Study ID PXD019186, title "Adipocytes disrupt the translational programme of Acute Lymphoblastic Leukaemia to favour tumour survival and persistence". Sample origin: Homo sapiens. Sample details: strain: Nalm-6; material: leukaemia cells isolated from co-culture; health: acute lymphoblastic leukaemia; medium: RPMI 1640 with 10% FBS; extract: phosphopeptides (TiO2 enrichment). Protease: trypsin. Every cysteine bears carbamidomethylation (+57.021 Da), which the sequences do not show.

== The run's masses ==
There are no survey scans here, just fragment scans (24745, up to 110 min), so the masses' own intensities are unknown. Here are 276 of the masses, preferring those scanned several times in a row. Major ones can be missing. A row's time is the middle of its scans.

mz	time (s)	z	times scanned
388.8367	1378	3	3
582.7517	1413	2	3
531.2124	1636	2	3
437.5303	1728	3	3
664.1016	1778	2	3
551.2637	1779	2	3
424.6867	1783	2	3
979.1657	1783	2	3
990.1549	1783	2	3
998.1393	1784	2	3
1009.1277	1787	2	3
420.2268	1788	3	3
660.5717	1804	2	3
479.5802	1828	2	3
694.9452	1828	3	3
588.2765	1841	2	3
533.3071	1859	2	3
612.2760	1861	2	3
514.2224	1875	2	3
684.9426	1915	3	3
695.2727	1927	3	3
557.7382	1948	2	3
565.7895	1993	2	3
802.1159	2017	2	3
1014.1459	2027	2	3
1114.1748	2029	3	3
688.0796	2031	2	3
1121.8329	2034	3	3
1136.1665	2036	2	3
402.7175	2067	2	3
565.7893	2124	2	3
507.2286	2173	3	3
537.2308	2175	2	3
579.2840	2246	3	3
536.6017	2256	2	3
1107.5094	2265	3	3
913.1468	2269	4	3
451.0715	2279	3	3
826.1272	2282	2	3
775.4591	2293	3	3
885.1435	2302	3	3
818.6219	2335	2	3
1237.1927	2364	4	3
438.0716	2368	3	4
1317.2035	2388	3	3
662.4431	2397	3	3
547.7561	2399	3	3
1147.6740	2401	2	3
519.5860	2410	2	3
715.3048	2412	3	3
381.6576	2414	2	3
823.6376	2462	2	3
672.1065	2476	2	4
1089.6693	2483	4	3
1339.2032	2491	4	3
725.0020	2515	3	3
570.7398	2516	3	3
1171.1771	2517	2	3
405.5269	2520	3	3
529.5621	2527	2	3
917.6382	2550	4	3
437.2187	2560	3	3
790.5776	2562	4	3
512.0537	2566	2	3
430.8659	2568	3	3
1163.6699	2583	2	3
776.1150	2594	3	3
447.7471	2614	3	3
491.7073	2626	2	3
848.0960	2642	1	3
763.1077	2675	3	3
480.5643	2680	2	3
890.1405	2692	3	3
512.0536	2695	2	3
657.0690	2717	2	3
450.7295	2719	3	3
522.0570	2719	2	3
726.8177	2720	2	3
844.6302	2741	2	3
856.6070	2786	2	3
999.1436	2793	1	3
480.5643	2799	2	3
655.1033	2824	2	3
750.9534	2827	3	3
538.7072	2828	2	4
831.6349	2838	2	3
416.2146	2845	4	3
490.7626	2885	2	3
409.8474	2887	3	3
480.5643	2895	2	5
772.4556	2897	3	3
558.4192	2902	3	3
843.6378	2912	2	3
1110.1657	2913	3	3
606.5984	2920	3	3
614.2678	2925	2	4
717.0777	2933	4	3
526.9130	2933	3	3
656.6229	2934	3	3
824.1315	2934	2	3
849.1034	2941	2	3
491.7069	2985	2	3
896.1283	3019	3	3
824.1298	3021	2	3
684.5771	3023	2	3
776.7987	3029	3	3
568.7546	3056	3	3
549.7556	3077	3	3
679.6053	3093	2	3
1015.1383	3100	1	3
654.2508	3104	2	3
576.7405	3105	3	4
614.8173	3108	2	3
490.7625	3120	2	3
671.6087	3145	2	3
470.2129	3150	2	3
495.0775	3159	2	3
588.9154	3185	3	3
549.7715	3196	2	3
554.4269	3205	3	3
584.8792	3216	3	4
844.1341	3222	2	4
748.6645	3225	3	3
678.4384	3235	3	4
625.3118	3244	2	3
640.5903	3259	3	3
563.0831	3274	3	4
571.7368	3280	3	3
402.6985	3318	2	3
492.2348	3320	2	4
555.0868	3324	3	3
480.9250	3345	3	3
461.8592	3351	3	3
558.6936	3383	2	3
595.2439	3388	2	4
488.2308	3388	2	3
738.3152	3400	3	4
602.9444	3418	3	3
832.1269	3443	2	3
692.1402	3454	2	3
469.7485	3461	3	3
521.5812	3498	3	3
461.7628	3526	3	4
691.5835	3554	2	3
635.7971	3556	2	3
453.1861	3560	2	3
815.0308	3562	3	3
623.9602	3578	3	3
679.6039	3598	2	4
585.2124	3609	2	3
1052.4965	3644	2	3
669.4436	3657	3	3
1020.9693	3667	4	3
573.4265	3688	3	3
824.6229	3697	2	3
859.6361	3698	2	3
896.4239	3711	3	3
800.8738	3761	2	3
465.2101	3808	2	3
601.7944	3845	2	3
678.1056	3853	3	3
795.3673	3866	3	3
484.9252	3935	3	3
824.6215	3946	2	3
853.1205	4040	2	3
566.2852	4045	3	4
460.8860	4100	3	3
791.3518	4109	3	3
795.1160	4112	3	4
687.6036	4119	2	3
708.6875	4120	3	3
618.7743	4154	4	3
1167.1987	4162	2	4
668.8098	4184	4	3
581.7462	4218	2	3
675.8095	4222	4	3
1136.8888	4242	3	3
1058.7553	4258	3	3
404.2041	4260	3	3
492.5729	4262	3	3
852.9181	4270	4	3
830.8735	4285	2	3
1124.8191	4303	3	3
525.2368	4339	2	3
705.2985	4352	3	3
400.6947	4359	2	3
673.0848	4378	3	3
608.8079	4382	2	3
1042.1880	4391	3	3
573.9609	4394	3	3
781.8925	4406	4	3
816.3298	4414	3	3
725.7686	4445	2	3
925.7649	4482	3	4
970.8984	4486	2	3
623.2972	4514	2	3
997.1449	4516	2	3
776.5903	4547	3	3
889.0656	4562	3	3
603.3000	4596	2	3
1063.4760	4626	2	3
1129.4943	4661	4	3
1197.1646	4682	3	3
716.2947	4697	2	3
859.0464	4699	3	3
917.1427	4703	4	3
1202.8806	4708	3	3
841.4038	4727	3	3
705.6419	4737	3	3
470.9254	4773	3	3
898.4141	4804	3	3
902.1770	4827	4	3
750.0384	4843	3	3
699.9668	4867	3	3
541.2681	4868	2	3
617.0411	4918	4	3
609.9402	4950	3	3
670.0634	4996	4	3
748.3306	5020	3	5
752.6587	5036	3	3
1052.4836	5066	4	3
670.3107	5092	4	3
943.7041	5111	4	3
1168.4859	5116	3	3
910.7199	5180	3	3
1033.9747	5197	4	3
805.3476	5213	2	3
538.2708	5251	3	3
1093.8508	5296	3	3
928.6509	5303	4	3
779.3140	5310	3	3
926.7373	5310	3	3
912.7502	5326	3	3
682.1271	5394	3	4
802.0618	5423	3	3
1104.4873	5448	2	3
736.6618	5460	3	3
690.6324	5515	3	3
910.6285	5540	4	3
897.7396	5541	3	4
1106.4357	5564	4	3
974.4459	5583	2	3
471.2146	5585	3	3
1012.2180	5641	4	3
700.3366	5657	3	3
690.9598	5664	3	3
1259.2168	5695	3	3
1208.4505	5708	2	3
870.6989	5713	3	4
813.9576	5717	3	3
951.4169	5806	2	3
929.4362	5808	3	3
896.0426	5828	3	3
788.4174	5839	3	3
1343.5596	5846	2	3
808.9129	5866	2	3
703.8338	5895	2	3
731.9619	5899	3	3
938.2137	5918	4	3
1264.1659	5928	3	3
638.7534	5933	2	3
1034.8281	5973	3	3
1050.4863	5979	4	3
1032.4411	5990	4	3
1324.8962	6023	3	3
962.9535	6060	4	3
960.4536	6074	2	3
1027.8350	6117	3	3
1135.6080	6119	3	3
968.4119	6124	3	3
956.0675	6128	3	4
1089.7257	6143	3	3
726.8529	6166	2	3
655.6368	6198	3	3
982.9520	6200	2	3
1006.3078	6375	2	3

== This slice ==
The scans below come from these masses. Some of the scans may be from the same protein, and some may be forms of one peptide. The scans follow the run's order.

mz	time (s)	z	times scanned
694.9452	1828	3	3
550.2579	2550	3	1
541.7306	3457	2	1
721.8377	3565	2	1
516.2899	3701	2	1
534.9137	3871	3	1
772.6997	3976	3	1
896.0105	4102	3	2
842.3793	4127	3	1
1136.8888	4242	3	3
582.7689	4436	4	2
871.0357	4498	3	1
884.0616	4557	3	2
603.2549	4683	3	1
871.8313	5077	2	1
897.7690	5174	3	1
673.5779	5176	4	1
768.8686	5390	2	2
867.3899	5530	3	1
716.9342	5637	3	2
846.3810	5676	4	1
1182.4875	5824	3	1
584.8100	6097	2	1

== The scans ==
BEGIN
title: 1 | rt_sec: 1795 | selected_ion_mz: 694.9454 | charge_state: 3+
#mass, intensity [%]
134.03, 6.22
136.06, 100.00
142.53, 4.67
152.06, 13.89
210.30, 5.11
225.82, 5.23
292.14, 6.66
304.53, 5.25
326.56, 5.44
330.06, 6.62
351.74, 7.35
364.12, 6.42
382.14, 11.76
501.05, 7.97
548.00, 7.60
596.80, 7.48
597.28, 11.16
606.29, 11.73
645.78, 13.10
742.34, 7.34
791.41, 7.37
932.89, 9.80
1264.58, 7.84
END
Peptide candidates:
- MSGGS[Phospho]TMSSGGGNTNNSNSKK - very low, 15%
- MS[Phospho]GGSTMSSGGGNTNNSNSKK - very low, 10%
- MSGGSTMS[Phospho]SGGGNTNNSNSKK - very low, 10%
- MSGGST[Phospho]MSSGGGNTNNSNSKK - very low, 10%
- none of these - low, 55%
The doubt is over which residue is modified.
Protein: LIM domain-binding protein 1 (LDB1, Q86U70), if the peptide is right
Ions assigned (top candidate): y7 791.41, y13 1264.58, y19^2+ 932.89

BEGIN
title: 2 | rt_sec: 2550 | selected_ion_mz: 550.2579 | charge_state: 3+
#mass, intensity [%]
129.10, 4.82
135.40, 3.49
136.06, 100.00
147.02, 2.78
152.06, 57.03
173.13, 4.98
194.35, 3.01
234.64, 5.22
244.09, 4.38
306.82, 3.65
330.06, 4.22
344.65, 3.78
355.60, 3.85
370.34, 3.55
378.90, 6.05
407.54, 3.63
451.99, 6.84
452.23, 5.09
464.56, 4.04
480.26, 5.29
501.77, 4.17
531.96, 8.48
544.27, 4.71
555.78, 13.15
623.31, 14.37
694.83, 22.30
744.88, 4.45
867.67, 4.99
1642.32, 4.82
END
Peptide candidates: none found

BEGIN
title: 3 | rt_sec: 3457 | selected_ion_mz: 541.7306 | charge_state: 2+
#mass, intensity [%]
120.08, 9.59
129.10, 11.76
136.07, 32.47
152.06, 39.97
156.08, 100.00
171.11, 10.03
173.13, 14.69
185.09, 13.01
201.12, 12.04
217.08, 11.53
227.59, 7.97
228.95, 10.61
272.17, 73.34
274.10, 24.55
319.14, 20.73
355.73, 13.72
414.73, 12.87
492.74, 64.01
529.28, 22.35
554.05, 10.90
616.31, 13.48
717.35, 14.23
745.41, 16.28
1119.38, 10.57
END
Peptide candidates:
- S[Phospho]PTTSPIYH - low, 50%
- SPT[Phospho]TSPIYH - low, 50%
The doubt is over which residue is modified.
Protein: Docking protein 3 (DOK3, Q7L591)
Ions assigned (top candidate): y1 156.08, y2 319.14, y4 529.28, y5 616.31, y6 717.35, parent-H3PO4^2+ 492.74, SP internal 185.09

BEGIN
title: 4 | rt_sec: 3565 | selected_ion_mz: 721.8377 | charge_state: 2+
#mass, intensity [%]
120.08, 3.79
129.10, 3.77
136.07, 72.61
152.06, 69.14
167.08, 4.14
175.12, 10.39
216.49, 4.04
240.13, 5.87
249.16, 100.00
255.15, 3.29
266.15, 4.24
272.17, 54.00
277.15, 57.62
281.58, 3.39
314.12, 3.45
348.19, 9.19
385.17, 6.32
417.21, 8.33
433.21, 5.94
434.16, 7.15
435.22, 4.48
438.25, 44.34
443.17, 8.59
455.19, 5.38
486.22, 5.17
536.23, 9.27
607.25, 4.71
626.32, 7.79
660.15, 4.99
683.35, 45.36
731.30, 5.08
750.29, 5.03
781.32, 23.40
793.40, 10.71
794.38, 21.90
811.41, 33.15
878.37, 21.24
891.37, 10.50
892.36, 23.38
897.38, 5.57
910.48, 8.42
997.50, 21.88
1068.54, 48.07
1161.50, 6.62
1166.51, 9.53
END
Peptide candidates:
- YIASVQGSTPS[Phospho]PR - high, 99%
Protein: E3 SUMO-protein ligase RanBP2 (RANBP2, P49792)
Ions assigned: y1 175.12, y2 272.17, y4 536.23, y7 781.32, y8^2+ 455.19, b2 277.15, b3 348.19, b4 435.22, y2-NH3 255.15, y4-H3PO4 438.25, y6-H3PO4 626.32, y7-H3PO4 683.35, y8-H3PO4 811.41, y8-H2O 891.37, y8-NH3 892.36, y9-H3PO4 910.48, y10-H3PO4 997.50, y11-H3PO4 1068.54, b4-H2O 417.21, a2 249.16

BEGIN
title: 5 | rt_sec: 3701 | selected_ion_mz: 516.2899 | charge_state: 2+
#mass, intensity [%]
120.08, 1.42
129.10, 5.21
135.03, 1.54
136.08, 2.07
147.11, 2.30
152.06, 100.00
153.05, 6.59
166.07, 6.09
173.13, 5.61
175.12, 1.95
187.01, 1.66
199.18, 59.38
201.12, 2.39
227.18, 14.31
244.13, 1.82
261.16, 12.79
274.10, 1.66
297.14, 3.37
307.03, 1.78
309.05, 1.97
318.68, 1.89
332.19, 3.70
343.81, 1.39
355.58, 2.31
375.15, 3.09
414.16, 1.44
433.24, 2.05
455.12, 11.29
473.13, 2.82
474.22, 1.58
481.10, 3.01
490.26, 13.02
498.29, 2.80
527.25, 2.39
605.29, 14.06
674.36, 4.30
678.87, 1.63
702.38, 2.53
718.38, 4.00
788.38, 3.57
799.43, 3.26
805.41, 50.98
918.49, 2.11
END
Peptide candidates:
- LISLDGTANK - high, 99%
Protein: Enolase 1 (ENO1, P00924, Saccharomyces cerevisiae), a common contaminant
Ions assigned: y1 147.11, y2 261.16, y3 332.19, y4 433.24, y5 490.26, y6 605.29, y7 718.38, y8 805.41, y9 918.49, b2 227.18, y1-H2O 129.10, y2-NH3 244.13, y8-NH3 788.38, a2 199.18, IS-CO internal 173.13, IS internal 201.12, DGT internal 274.10

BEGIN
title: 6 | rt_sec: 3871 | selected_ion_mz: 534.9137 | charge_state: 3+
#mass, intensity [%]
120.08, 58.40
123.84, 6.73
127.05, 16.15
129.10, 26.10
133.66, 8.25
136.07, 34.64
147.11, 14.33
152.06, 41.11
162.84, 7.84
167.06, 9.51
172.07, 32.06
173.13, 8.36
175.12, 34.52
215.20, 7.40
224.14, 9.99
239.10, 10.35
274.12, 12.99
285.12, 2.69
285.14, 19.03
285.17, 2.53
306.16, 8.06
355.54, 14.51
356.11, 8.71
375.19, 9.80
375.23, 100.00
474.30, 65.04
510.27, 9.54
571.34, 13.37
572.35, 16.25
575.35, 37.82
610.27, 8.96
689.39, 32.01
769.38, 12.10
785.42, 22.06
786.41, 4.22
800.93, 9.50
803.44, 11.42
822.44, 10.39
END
Peptide candidates:
- GNFNS[Phospho]TVNNTVTVR - low, 60%
- GNFNST[Phospho]VNNTVTVR - low, 40%
The doubt is over which residue is modified.
Protein: Dedicator of cytokinesis protein 10 (DOCK10, Q96BY6)
Ions assigned (top candidate): y1 175.12, y3 375.23, y4 474.30, y5 575.35, y6 689.39, y7 803.44, b2 172.07, y7-NH3 786.41, Imm-F 120.08

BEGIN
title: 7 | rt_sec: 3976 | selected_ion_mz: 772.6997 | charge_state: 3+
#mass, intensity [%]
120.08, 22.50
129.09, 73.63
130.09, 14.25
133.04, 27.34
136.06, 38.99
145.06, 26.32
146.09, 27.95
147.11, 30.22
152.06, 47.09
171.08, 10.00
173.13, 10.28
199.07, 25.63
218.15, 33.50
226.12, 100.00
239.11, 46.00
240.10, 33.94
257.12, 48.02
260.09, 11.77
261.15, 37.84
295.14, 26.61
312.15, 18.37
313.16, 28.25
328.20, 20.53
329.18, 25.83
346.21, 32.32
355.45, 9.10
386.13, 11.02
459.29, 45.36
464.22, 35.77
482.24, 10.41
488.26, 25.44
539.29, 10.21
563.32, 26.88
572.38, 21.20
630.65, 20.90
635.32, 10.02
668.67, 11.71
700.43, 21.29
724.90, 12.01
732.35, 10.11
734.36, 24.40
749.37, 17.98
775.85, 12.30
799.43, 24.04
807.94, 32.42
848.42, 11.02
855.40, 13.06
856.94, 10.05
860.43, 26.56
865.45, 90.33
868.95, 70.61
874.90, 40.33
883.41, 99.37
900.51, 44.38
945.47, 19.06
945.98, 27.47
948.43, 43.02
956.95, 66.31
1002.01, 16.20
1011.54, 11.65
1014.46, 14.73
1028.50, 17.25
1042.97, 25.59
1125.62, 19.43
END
Peptide candidates:
- QQPQPSQTES[Phospho]PQEAQIIQAK - medium, 65%
- QQPQPSQT[Phospho]ESPQEAQIIQAK - very low, 15%
- QQPQPS[Phospho]QTESPQEAQIIQAK - very low, 15%
The doubt is over which residue is modified.
Protein: G1/S-specific cyclin-E2 (CCNE2, O96020)
Ions assigned (top candidate): y1 147.11, y2 218.15, y3 346.21, y4 459.29, y5 572.38, y6 700.43, y8 900.51, y10 1125.62, y10^2+ 563.32, b2 257.12, b4 482.24, y1-NH3 130.09, y3-H2O 328.20, y3-NH3 329.18, y9-NH3 1011.54, y16-H3PO4^2+ 868.95, b2-H2O 239.11, b2-NH3 240.10, b4-H2O 464.22

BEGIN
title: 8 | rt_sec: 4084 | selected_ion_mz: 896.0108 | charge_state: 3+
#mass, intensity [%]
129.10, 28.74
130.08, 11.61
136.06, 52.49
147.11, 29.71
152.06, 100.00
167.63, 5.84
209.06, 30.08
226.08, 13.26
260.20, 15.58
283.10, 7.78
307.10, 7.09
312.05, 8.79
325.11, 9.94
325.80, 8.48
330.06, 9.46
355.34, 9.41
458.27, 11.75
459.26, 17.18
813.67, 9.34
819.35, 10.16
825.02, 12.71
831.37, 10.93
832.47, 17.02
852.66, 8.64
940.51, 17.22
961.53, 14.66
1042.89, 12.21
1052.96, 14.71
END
Peptide candidates:
- [Gln->pyro-Glu]-QNGS[Phospho]NDSDRYS[Phospho]DNEEDSKIELK - very low, 20%
- [Gln->pyro-Glu]-QNGS[Phospho]NDS[Phospho]DRYSDNEEDSKIELK - very low, 20%
- [Gln->pyro-Glu]-QNGSNDS[Phospho]DRYS[Phospho]DNEEDSKIELK - very low, 20%
- [Gln->pyro-Glu]-QNGSNDSDRY[Phospho]S[Phospho]DNEEDSKIELK - very low, 10%
- none of these - very low, 30%
The doubt is over which residue is modified.
Protein: Lamina-associated polypeptide 2, isoforms beta/gamma (TMPO, P42167), if the peptide is right
Ions assigned (top candidate): y1 147.11, y2 260.20, y7 832.47, y8 961.53, b2 226.08, b3 283.10, y1-H2O 129.10, y1-NH3 130.08, b2-NH3 209.06

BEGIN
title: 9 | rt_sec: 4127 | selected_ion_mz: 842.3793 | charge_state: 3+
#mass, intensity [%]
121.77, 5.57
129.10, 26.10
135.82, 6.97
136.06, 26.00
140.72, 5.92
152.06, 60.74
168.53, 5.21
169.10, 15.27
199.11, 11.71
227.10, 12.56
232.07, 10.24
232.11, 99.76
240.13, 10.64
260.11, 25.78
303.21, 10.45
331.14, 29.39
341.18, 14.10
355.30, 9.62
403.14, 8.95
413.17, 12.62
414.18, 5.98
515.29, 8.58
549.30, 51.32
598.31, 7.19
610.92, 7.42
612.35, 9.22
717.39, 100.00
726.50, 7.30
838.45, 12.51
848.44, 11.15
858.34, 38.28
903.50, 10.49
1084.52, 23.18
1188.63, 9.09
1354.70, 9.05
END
Peptide candidates:
- CVACQNPDKPS[Phospho]PSTSVPAPASFK - fairly high, 85%
- none of these - very low, 15%
Protein: E3 SUMO-protein ligase RanBP2 (RANBP2, P49792)
Ions assigned: y5 549.30, y7 717.39, y9 903.50, y12 1188.63, b2 260.11, b3 331.14, y1-H2O 129.10, y14-H3PO4 1354.70, y21-H3PO4^2+ 1084.52, a2 232.11, PA internal 169.10, AC internal 232.07, APA internal 240.13, PDK internal 341.18, CQN internal 403.14

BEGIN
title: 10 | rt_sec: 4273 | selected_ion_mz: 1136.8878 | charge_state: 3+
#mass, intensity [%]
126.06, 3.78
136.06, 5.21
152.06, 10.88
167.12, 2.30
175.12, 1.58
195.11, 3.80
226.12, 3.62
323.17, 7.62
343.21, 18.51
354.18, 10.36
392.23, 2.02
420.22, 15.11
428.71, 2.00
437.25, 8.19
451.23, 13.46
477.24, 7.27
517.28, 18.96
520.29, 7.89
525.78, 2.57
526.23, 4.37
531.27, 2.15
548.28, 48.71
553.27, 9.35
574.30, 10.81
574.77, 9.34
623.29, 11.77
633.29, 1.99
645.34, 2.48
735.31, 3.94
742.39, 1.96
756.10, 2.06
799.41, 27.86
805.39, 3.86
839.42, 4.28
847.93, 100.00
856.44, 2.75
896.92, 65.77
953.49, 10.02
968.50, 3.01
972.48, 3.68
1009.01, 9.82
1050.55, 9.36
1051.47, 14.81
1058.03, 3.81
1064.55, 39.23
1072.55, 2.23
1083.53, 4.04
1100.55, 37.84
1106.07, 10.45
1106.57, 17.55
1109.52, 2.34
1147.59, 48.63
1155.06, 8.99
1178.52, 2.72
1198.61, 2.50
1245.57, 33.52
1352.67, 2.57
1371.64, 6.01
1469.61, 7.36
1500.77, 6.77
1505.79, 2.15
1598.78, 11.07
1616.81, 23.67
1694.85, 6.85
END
Peptide candidates:
- APQQQPPPQQPPPPQPPPQQPPPPPSYS[Phospho]PAR - medium, 75%
- APQQQPPPQQPPPPQPPPQQPPPPPS[Phospho]YSPAR - very low, 10%
The doubt is over which residue is modified.
Protein: Heterogeneous nuclear ribonucleoprotein U-like protein 1 (HNRNPUL1, Q9BUJ2)
Ions assigned (top candidate): y1 175.12, y3 343.21, y9 1051.47, y9^2+ 526.23, y10^2+ 574.77, y11 1245.57, y11^2+ 623.29, y16^2+ 896.92, y19^2+ 1058.03, y21^2+ 1155.06, b5 553.27, b9 972.48, b10 1100.55, b15 1616.81, y8-H3PO4 856.44, y8-H3PO4^2+ 428.71, y9-H3PO4 953.49, y9-H3PO4^2+ 477.24, y10-H3PO4 1050.55, y10-H3PO4^2+ 525.78, y11-H3PO4 1147.59, y11-H3PO4^2+ 574.30, y14-H3PO4 1500.77, y15-H3PO4^2+ 799.41, y16-H3PO4 1694.85, y16-H3PO4^2+ 847.93, y19-H3PO4^2+ 1009.01, y21-H3PO4^2+ 1106.07, y25-NH3^2+ 1371.64, b6-NH3 633.29, b10-NH3 1083.53, b15-H2O 1598.78, a10 1072.55, PP-CO internal 167.12, PP internal 195.11, PQ internal 226.12, QPP internal 323.17, PQQ internal 354.18, QPPP internal 420.22, QQPP internal 451.23, PPPPQ internal 517.28, PPPQQ internal 548.28, PPPQQP internal 645.34, y21-H3PO4^2+ 13C 1106.57

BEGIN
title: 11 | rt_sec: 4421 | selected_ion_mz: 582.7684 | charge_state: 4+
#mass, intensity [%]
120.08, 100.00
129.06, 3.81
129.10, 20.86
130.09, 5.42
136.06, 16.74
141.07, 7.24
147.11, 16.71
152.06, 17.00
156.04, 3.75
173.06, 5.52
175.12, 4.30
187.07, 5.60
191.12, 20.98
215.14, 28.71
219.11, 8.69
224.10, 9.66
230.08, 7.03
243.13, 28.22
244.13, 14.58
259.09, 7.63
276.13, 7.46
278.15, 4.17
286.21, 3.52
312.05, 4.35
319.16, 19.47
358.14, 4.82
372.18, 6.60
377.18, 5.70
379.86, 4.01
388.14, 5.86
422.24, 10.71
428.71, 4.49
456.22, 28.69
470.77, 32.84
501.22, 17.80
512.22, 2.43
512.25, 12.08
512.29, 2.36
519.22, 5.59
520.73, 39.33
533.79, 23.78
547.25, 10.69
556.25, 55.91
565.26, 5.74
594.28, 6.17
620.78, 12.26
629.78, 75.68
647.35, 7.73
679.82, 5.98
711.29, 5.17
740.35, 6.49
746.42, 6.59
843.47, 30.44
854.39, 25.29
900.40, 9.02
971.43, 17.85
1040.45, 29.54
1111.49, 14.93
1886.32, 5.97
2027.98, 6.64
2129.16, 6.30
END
Peptide candidates:
- IEEELGDNAVFAGENFHHGDK - high, 99%
Protein: Enolase 1 (ENO1, P00924, Saccharomyces cerevisiae), a common contaminant
Ions assigned: y1 147.11, y3 319.16, y4 456.22, y6 740.35, y7 854.39, y9 1040.45, y9^2+ 520.73, y10 1111.49, y10^2+ 556.25, y11^2+ 629.78, b2 243.13, b3 372.18, b4 501.22, b8 900.40, b9 971.43, y1-NH3 130.09, y2-H2O 244.13, y9-NH3^2+ 512.22, y10-H2O^2+ 547.25, y11-H2O^2+ 620.78, a2 215.14, GD internal 173.06, GE internal 187.07, FA-CO internal 191.12, FA internal 219.11, DN internal 230.08, EE internal 259.09, FAG internal 276.13, GDNA internal 358.14, EEE internal 388.14, Imm-F 120.08

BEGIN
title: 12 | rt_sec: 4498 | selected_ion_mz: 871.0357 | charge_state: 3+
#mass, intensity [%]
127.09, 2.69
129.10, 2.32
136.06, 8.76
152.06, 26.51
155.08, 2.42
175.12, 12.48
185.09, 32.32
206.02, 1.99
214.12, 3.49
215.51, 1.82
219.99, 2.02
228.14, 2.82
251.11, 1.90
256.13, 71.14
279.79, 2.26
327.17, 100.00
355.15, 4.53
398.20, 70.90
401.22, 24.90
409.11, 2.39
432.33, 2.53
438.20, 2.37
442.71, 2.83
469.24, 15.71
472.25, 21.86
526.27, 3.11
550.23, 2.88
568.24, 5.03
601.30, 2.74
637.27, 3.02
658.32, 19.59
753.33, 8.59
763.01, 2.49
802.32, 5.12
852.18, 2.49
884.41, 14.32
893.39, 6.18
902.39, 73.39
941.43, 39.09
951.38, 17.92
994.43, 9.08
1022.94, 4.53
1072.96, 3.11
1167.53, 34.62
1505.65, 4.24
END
Peptide candidates:
- [Acetyl]-AAAAAAGPSPGSGPGDS[Phospho]PEGPEGEAPER - high, 99%
Protein: Vacuolar protein sorting-associated protein 51 homolog (VPS51, Q9UID3)
Ions assigned: y1 175.12, y3 401.22, y4 472.25, y5 601.30, y6 658.32, y8 884.41, y8^2+ 442.71, y9 941.43, y11 1167.53, y15^2+ 802.32, y19^2+ 951.38, b2 185.09, b3 256.13, b4 327.17, b5 398.20, b6 469.24, b7 526.27, y15-H3PO4 1505.65, y15-H3PO4^2+ 753.33, y19-H3PO4^2+ 902.39, y21-H3PO4^2+ 994.43, y22-H3PO4^2+ 1022.94, a3 228.14, GP-CO internal 127.09, GP internal 155.08, AAA internal 214.12

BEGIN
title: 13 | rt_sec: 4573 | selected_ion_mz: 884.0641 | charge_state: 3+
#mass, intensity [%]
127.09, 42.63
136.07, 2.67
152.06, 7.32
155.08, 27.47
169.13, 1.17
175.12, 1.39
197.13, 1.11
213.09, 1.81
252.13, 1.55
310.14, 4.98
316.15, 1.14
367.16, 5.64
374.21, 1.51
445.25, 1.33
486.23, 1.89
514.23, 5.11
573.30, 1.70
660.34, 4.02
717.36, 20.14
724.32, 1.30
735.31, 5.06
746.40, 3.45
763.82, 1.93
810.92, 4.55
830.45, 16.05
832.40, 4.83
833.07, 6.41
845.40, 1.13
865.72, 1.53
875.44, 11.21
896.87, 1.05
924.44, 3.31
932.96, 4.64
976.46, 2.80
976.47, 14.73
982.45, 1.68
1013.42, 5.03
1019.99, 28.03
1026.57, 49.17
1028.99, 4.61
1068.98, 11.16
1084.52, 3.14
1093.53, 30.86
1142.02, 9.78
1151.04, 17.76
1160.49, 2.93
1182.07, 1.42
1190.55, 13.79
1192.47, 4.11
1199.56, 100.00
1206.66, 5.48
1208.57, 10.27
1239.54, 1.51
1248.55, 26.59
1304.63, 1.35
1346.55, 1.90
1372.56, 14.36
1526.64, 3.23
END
Peptide candidates:
- GPPDFSSDEEREPT[Phospho]PVLGSGAAAAGR - high, 99%
Protein: Lamina-associated polypeptide 2, isoforms beta/gamma (TMPO, P42167)
Ions assigned: y1 175.12, y4 374.21, y5 445.25, y7 573.30, y8 660.34, y9 717.36, y10 830.45, y12 1026.57, y14 1304.63, y18^2+ 924.44, y21^2+ 1068.98, y24^2+ 1248.55, b2 155.08, b3 252.13, b4 367.16, b5 514.23, b12 1346.55, y13-NH3 1190.55, y14-H3PO4 1206.66, y16-H3PO4^2+ 746.40, y17-H3PO4^2+ 810.92, y18-H3PO4^2+ 875.44, y19-H3PO4^2+ 932.96, y20-H3PO4^2+ 976.47, y21-H3PO4^2+ 1019.99, y22-H3PO4^2+ 1093.53, y23-H3PO4^2+ 1151.04, y24-H3PO4^2+ 1199.56, y24-H2O^2+ 1239.54, b14-H3PO4 1526.64, b14-H3PO4^2+ 763.82, a2 127.09, a5 486.23, PV-CO internal 169.13, PV internal 197.13, PD internal 213.09, PPD internal 310.14

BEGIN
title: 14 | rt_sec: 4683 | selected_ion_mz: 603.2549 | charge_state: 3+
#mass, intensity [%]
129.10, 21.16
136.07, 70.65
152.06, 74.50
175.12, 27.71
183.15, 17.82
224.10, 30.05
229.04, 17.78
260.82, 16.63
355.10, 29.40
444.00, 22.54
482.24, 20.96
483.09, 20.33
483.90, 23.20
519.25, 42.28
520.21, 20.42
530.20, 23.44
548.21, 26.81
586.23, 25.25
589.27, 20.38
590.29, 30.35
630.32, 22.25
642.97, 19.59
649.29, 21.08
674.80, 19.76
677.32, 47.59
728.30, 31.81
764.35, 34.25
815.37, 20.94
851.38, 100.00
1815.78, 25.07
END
Peptide candidates:
- S[Phospho]ST[Phospho]PLPTISSSAENTR - very low, 35%
- SS[Phospho]T[Phospho]PLPTISSSAENTR - very low, 30%
- S[Phospho]S[Phospho]TPLPTISSSAENTR - very low, 15%
- none of these - very low, 20%
The doubt is over which residue is modified.
Protein: Lamina-associated polypeptide 2, isoforms beta/gamma (TMPO, P42167)
Ions assigned (top candidate): y1 175.12, y4 519.25, y5 590.29, y6 677.32, y7 764.35, y8 851.38, b5-H3PO4 548.21

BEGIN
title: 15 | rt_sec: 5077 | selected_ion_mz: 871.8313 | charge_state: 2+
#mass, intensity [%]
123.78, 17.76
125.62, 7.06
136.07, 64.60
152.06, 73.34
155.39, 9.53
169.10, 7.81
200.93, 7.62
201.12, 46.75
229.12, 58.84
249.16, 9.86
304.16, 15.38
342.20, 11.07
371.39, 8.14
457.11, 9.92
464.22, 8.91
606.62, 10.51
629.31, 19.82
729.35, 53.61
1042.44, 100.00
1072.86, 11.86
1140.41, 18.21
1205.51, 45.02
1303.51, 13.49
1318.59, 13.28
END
Peptide candidates:
- EVLYDS[Phospho]EGLS[Phospho]GEER - fairly high, 90%
Protein: Splicing factor, arginine/serine-rich 19 (SCAF1, Q9H7N4)
Ions assigned: y2 304.16, b2 229.12, b3 342.20, y7-H3PO4 729.35, y10-H3PO4 1140.41, y11-H3PO4 1303.51, a2 201.12

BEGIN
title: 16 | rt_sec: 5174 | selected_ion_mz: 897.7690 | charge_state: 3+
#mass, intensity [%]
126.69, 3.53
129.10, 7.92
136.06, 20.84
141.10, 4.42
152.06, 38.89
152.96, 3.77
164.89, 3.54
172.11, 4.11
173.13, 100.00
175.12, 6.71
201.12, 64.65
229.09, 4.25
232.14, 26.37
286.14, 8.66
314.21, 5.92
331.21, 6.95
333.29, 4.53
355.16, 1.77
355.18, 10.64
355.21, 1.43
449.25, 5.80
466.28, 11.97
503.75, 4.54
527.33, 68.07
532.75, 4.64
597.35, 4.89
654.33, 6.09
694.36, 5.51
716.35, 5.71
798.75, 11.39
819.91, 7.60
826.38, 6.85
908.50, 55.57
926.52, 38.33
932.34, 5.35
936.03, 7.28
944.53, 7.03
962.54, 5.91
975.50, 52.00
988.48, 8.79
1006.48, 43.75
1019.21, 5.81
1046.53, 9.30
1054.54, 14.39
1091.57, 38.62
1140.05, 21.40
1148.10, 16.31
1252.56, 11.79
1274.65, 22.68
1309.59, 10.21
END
Peptide candidates:
- SLLGDSAPTLHLNKGT[Phospho]PSQS[Phospho]PVVGR - medium, 75%
- SLLGDSAPTLHLNKGT[Phospho]PS[Phospho]QSPVVGR - very low, 10%
The doubt is over which residue is modified.
Protein: Arf-GAP domain and FG repeat-containing protein 1 (AGFG1, P52594)
Ions assigned (top candidate): y1 175.12, y2 232.14, y3 331.21, y5 527.33, y9 1006.48, y9^2+ 503.75, b2 201.12, b3 314.21, y9-H3PO4 908.50, y9-H2O 988.48, y12-H3PO4 1274.65, y15-H3PO4^2+ 819.91, y18-H3PO4^2+ 975.50, y20-H3PO4^2+ 1054.54, a2 173.13, LGD internal 286.14, PTLH internal 449.25

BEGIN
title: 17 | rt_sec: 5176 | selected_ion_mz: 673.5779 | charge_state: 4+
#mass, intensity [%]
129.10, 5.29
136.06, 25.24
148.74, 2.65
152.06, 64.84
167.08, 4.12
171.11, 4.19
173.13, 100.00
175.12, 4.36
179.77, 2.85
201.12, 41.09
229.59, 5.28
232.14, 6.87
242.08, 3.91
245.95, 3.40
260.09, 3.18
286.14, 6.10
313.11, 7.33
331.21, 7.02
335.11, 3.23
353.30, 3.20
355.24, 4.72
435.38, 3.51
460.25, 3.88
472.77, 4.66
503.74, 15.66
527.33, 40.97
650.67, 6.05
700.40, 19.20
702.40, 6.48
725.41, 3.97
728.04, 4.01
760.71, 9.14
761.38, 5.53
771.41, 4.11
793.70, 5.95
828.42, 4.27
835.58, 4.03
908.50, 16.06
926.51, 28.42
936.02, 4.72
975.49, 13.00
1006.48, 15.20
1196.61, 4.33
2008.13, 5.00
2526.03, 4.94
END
Peptide candidates:
- SLLGDSAPTLHLNKGT[Phospho]PSQS[Phospho]PVVGR - very low, 35%
- SLLGDSAPT[Phospho]LHLNKGTPSQS[Phospho]PVVGR - very low, 30%
- SLLGDS[Phospho]APTLHLNKGTPSQS[Phospho]PVVGR - very low, 10%
- SLLGDSAPTLHLNKGT[Phospho]PS[Phospho]QSPVVGR - very low, 5%
- none of these - very low, 20%
The doubt is over which residue is modified.
Protein: Arf-GAP domain and FG repeat-containing protein 1 (AGFG1, P52594)
Ions assigned (top candidate): y1 175.12, y2 232.14, y3 331.21, y5 527.33, y9^2+ 503.74, b2 201.12, y9-H3PO4 908.50, y18-H3PO4^2+ 975.49, a2 173.13, LG internal 171.11, GDS-H2O internal 242.08, GDS internal 260.09, LGD internal 286.14

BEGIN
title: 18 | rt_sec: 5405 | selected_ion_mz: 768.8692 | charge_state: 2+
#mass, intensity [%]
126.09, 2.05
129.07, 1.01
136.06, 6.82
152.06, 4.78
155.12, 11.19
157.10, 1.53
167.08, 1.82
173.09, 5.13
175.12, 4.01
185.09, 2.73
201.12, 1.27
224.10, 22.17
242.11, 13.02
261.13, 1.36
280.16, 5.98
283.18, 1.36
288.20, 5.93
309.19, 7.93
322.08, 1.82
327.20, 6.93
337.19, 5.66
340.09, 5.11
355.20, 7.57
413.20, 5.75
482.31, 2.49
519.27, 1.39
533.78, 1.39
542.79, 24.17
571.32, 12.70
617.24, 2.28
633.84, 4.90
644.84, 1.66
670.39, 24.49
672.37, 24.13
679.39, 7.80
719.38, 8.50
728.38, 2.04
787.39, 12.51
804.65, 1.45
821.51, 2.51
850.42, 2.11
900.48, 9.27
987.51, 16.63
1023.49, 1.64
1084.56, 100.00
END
Peptide candidates:
- ATS[Phospho]LPSLDTPGELR - high, 98%
Protein: Docking protein 3 (DOK3, Q7L591)
Ions assigned: y1 175.12, y2 288.20, y5 571.32, y6 672.37, y7 787.39, y8 900.48, y9 987.51, y10 1084.56, y10^2+ 542.79, b2 173.09, b3 340.09, y10-H2O^2+ 533.78, y12-H3PO4^2+ 633.84, b3-H3PO4 242.11, b3-H2O 322.08, b4-H3PO4 355.20, PS-CO internal 157.10, PS-H2O internal 167.08, PS internal 185.09, SL internal 201.12, PSLD internal 413.20

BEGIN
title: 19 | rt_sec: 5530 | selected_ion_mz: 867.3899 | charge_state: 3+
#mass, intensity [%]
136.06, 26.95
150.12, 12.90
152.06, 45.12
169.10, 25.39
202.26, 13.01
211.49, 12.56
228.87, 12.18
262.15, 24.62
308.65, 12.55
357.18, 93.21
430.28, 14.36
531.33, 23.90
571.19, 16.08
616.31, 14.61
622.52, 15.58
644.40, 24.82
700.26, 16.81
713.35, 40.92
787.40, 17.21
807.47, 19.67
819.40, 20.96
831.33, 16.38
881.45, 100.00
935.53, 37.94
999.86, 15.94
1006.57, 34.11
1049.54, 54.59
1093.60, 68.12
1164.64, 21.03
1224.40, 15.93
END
Peptide candidates:
- AES[Phospho]DGEGALQVDLGEPAPAPPAADSR - low, 60%
- none of these - low, 40%
Protein: Splicing factor, arginine/serine-rich 19 (SCAF1, Q9H7N4), if the peptide is right
Ions assigned: y2 262.15, y6 616.31, y6^2+ 308.65, y7 713.35, y7^2+ 357.18, y9 881.45, y11 1049.54, b6-H3PO4 571.19, PA internal 169.10

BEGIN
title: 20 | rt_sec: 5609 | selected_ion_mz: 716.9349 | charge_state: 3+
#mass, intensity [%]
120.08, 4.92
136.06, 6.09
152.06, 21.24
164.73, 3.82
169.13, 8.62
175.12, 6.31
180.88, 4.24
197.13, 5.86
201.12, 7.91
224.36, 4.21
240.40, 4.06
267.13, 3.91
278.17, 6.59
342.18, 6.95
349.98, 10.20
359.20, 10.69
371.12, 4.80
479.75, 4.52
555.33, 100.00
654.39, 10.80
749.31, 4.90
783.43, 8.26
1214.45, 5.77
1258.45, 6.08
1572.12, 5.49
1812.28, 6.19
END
Peptide candidates:
- GDS[Phospho]ES[Phospho]EEDEDLEVPVPSR - fairly high, 90%
Protein: cAMP-dependent protein kinase type II-alpha regulatory subunit (PRKAR2A, P13861)
Ions assigned: y1 175.12, y3 359.20, y5 555.33, y5^2+ 278.17, y6 654.39, y7 783.43, y3-NH3 342.18, b4-H3PO4 371.12, VP-CO internal 169.13, VP internal 197.13

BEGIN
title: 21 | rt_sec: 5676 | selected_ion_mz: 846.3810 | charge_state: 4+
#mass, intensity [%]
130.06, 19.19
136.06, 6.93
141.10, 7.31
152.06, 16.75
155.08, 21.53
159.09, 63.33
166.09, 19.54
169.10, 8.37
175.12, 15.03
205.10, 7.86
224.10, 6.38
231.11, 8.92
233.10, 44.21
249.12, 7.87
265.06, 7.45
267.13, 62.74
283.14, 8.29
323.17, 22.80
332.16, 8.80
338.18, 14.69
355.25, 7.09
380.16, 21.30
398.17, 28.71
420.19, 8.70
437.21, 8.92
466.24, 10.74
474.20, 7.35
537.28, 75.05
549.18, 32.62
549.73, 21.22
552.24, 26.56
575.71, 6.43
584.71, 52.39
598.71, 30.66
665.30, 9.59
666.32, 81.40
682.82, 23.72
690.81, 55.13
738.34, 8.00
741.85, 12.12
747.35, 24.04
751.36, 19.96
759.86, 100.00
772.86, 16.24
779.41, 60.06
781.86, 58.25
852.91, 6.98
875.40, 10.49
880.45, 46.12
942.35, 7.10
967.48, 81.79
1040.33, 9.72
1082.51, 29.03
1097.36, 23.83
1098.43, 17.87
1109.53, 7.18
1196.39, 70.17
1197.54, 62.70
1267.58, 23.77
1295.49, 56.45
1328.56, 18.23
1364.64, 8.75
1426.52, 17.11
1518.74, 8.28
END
Peptide candidates:
- S[Phospho]PTTSPIYHNGQDLSWPGPANDSTLEAQYR - low, 55%
- SPTTS[Phospho]PIYHNGQDLSWPGPANDSTLEAQYR - very low, 35%
The doubt is over which residue is modified.
Protein: Docking protein 3 (DOK3, Q7L591)
Ions assigned (top candidate): y1 175.12, y2 338.18, y3 466.24, y4 537.28, y5 666.32, y6 779.41, y7 880.45, y8 967.48, y9 1082.51, y11 1267.58, y12 1364.64, y12^2+ 682.82, y14^2+ 759.86, y15^2+ 852.91, b2 265.06, y14-NH3^2+ 751.36, b13-H3PO4^2+ 690.81, b14-H3PO4^2+ 747.35, PA-CO internal 141.10, PG internal 155.08, PA internal 169.10, PAN internal 283.14, PGPA internal 323.17, PAND internal 398.17, PGPAN internal 437.21, PGPAND internal 552.24, Imm-W 159.09

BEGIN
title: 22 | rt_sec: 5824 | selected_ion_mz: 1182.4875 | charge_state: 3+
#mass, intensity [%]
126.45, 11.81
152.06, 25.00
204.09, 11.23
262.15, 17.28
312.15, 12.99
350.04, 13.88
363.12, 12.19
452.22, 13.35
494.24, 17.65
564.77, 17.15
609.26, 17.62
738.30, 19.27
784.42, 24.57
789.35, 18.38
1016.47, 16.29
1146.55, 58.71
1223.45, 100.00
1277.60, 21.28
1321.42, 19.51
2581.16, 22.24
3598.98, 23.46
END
Peptide candidates:
- HLAGYESSSTLMTSELESTSLGDS[Phospho]DEEDTMSR - fairly high, 90%
Protein: Segment polarity protein dishevelled homolog DVL-2 (DVL2, O14641)
Ions assigned: y2 262.15, y4 494.24, y5 609.26, y6 738.30, y11 1321.42, b11 1146.55, b12 1277.60, y11-H3PO4 1223.45, b11-H2O^2+ 564.77, b25-H3PO4 2581.16

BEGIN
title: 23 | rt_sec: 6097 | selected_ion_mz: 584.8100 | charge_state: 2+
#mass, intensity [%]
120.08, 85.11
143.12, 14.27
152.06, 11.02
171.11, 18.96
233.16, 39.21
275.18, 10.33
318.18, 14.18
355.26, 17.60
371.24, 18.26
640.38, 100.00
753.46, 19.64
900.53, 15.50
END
Peptide candidates:
- VAFISLS[Phospho]PVR - medium, 65%
- VAFIS[Phospho]LSPVR - very low, 25%
The doubt is over which residue is modified.
Protein: Ubinuclein-2 (UBN2, Q6ZU65)
Ions assigned (top candidate): y3 371.24, b2 171.11, b3 318.18, y6-H3PO4 640.38, y7-H3PO4 753.46, y8-H3PO4 900.53, a2 143.12, Imm-F 120.08

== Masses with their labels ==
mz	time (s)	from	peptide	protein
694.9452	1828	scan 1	MSGGS[Phospho]TMSSGGGNTNNSNSKK (only a guess)	LDB1, if the peptide is right
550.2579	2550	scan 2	unlabelled	-
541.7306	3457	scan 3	S[Phospho]PTTSPIYH (site uncertain)	DOK3
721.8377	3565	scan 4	YIASVQGSTPS[Phospho]PR	RANBP2
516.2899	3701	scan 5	LISLDGTANK	ENO1 of Saccharomyces cerevisiae, a contaminant
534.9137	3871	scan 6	GNFNS[Phospho]TVNNTVTVR (site uncertain)	DOCK10
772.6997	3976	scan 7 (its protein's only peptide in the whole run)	QQPQPSQTES[Phospho]PQEAQIIQAK (site uncertain)	CCNE2 (rests on one peptide)
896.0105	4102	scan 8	[Gln->pyro-Glu]-QNGS[Phospho]NDSDRYS[Phospho]DNEEDSKIELK (only a guess)	TMPO, if the peptide is right
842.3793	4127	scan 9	CVACQNPDKPS[Phospho]PSTSVPAPASFK	RANBP2
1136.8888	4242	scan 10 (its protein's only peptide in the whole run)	APQQQPPPQQPPPPQPPPQQPPPPPSYS[Phospho]PAR (site uncertain)	HNRNPUL1 (rests on one peptide)
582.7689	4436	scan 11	IEEELGDNAVFAGENFHHGDK	ENO1 of Saccharomyces cerevisiae, a contaminant
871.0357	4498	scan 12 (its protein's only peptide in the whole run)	[Acetyl]-AAAAAAGPSPGSGPGDS[Phospho]PEGPEGEAPER	VPS51 (rests on one peptide)
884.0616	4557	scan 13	GPPDFSSDEEREPT[Phospho]PVLGSGAAAAGR	TMPO
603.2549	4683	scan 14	S[Phospho]ST[Phospho]PLPTISSSAENTR (site uncertain)	TMPO
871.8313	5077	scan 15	EVLYDS[Phospho]EGLS[Phospho]GEER	SCAF1
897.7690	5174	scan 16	SLLGDSAPTLHLNKGT[Phospho]PSQS[Phospho]PVVGR (site uncertain)	AGFG1
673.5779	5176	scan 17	SLLGDSAPTLHLNKGT[Phospho]PSQS[Phospho]PVVGR (site uncertain)	AGFG1
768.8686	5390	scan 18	ATS[Phospho]LPSLDTPGELR	DOK3
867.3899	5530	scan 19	AES[Phospho]DGEGALQVDLGEPAPAPPAADSR (uncertain)	SCAF1, if the peptide is right
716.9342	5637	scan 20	GDS[Phospho]ES[Phospho]EEDEDLEVPVPSR	PRKAR2A
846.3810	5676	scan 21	S[Phospho]PTTSPIYHNGQDLSWPGPANDSTLEAQYR (site uncertain)	DOK3
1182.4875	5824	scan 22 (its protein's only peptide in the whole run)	HLAGYESSSTLMTSELESTSLGDS[Phospho]DEEDTMSR	DVL2 (rests on one peptide)
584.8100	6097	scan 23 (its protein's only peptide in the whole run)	VAFISLS[Phospho]PVR (site uncertain)	UBN2 (rests on one peptide)

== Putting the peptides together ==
- Scans 3, 18 and 21: 3 peptides of Docking protein 3 (DOK3, Q7L591). These scans cover residues 328-341 and 425-454 of its 496 residues.
- Scans 4 and 9: 2 peptides of E3 SUMO-protein ligase RanBP2 (RANBP2, P49792). These scans cover residues 11-23 and 1563-1585 of its 3224 residues.
- Scans 5 and 11: 2 peptides of Enolase 1 (ENO1, P00924, Saccharomyces cerevisiae), a common contaminant. These scans cover residues 94-103 and 416-436 of its 437 residues.
- Scans 13 and 14: 2 peptides of Lamina-associated polypeptide 2, isoforms beta/gamma (TMPO, P42167). These scans cover residues 61-86 and 158-173 of its 454 residues. Scan 8 may belong here too.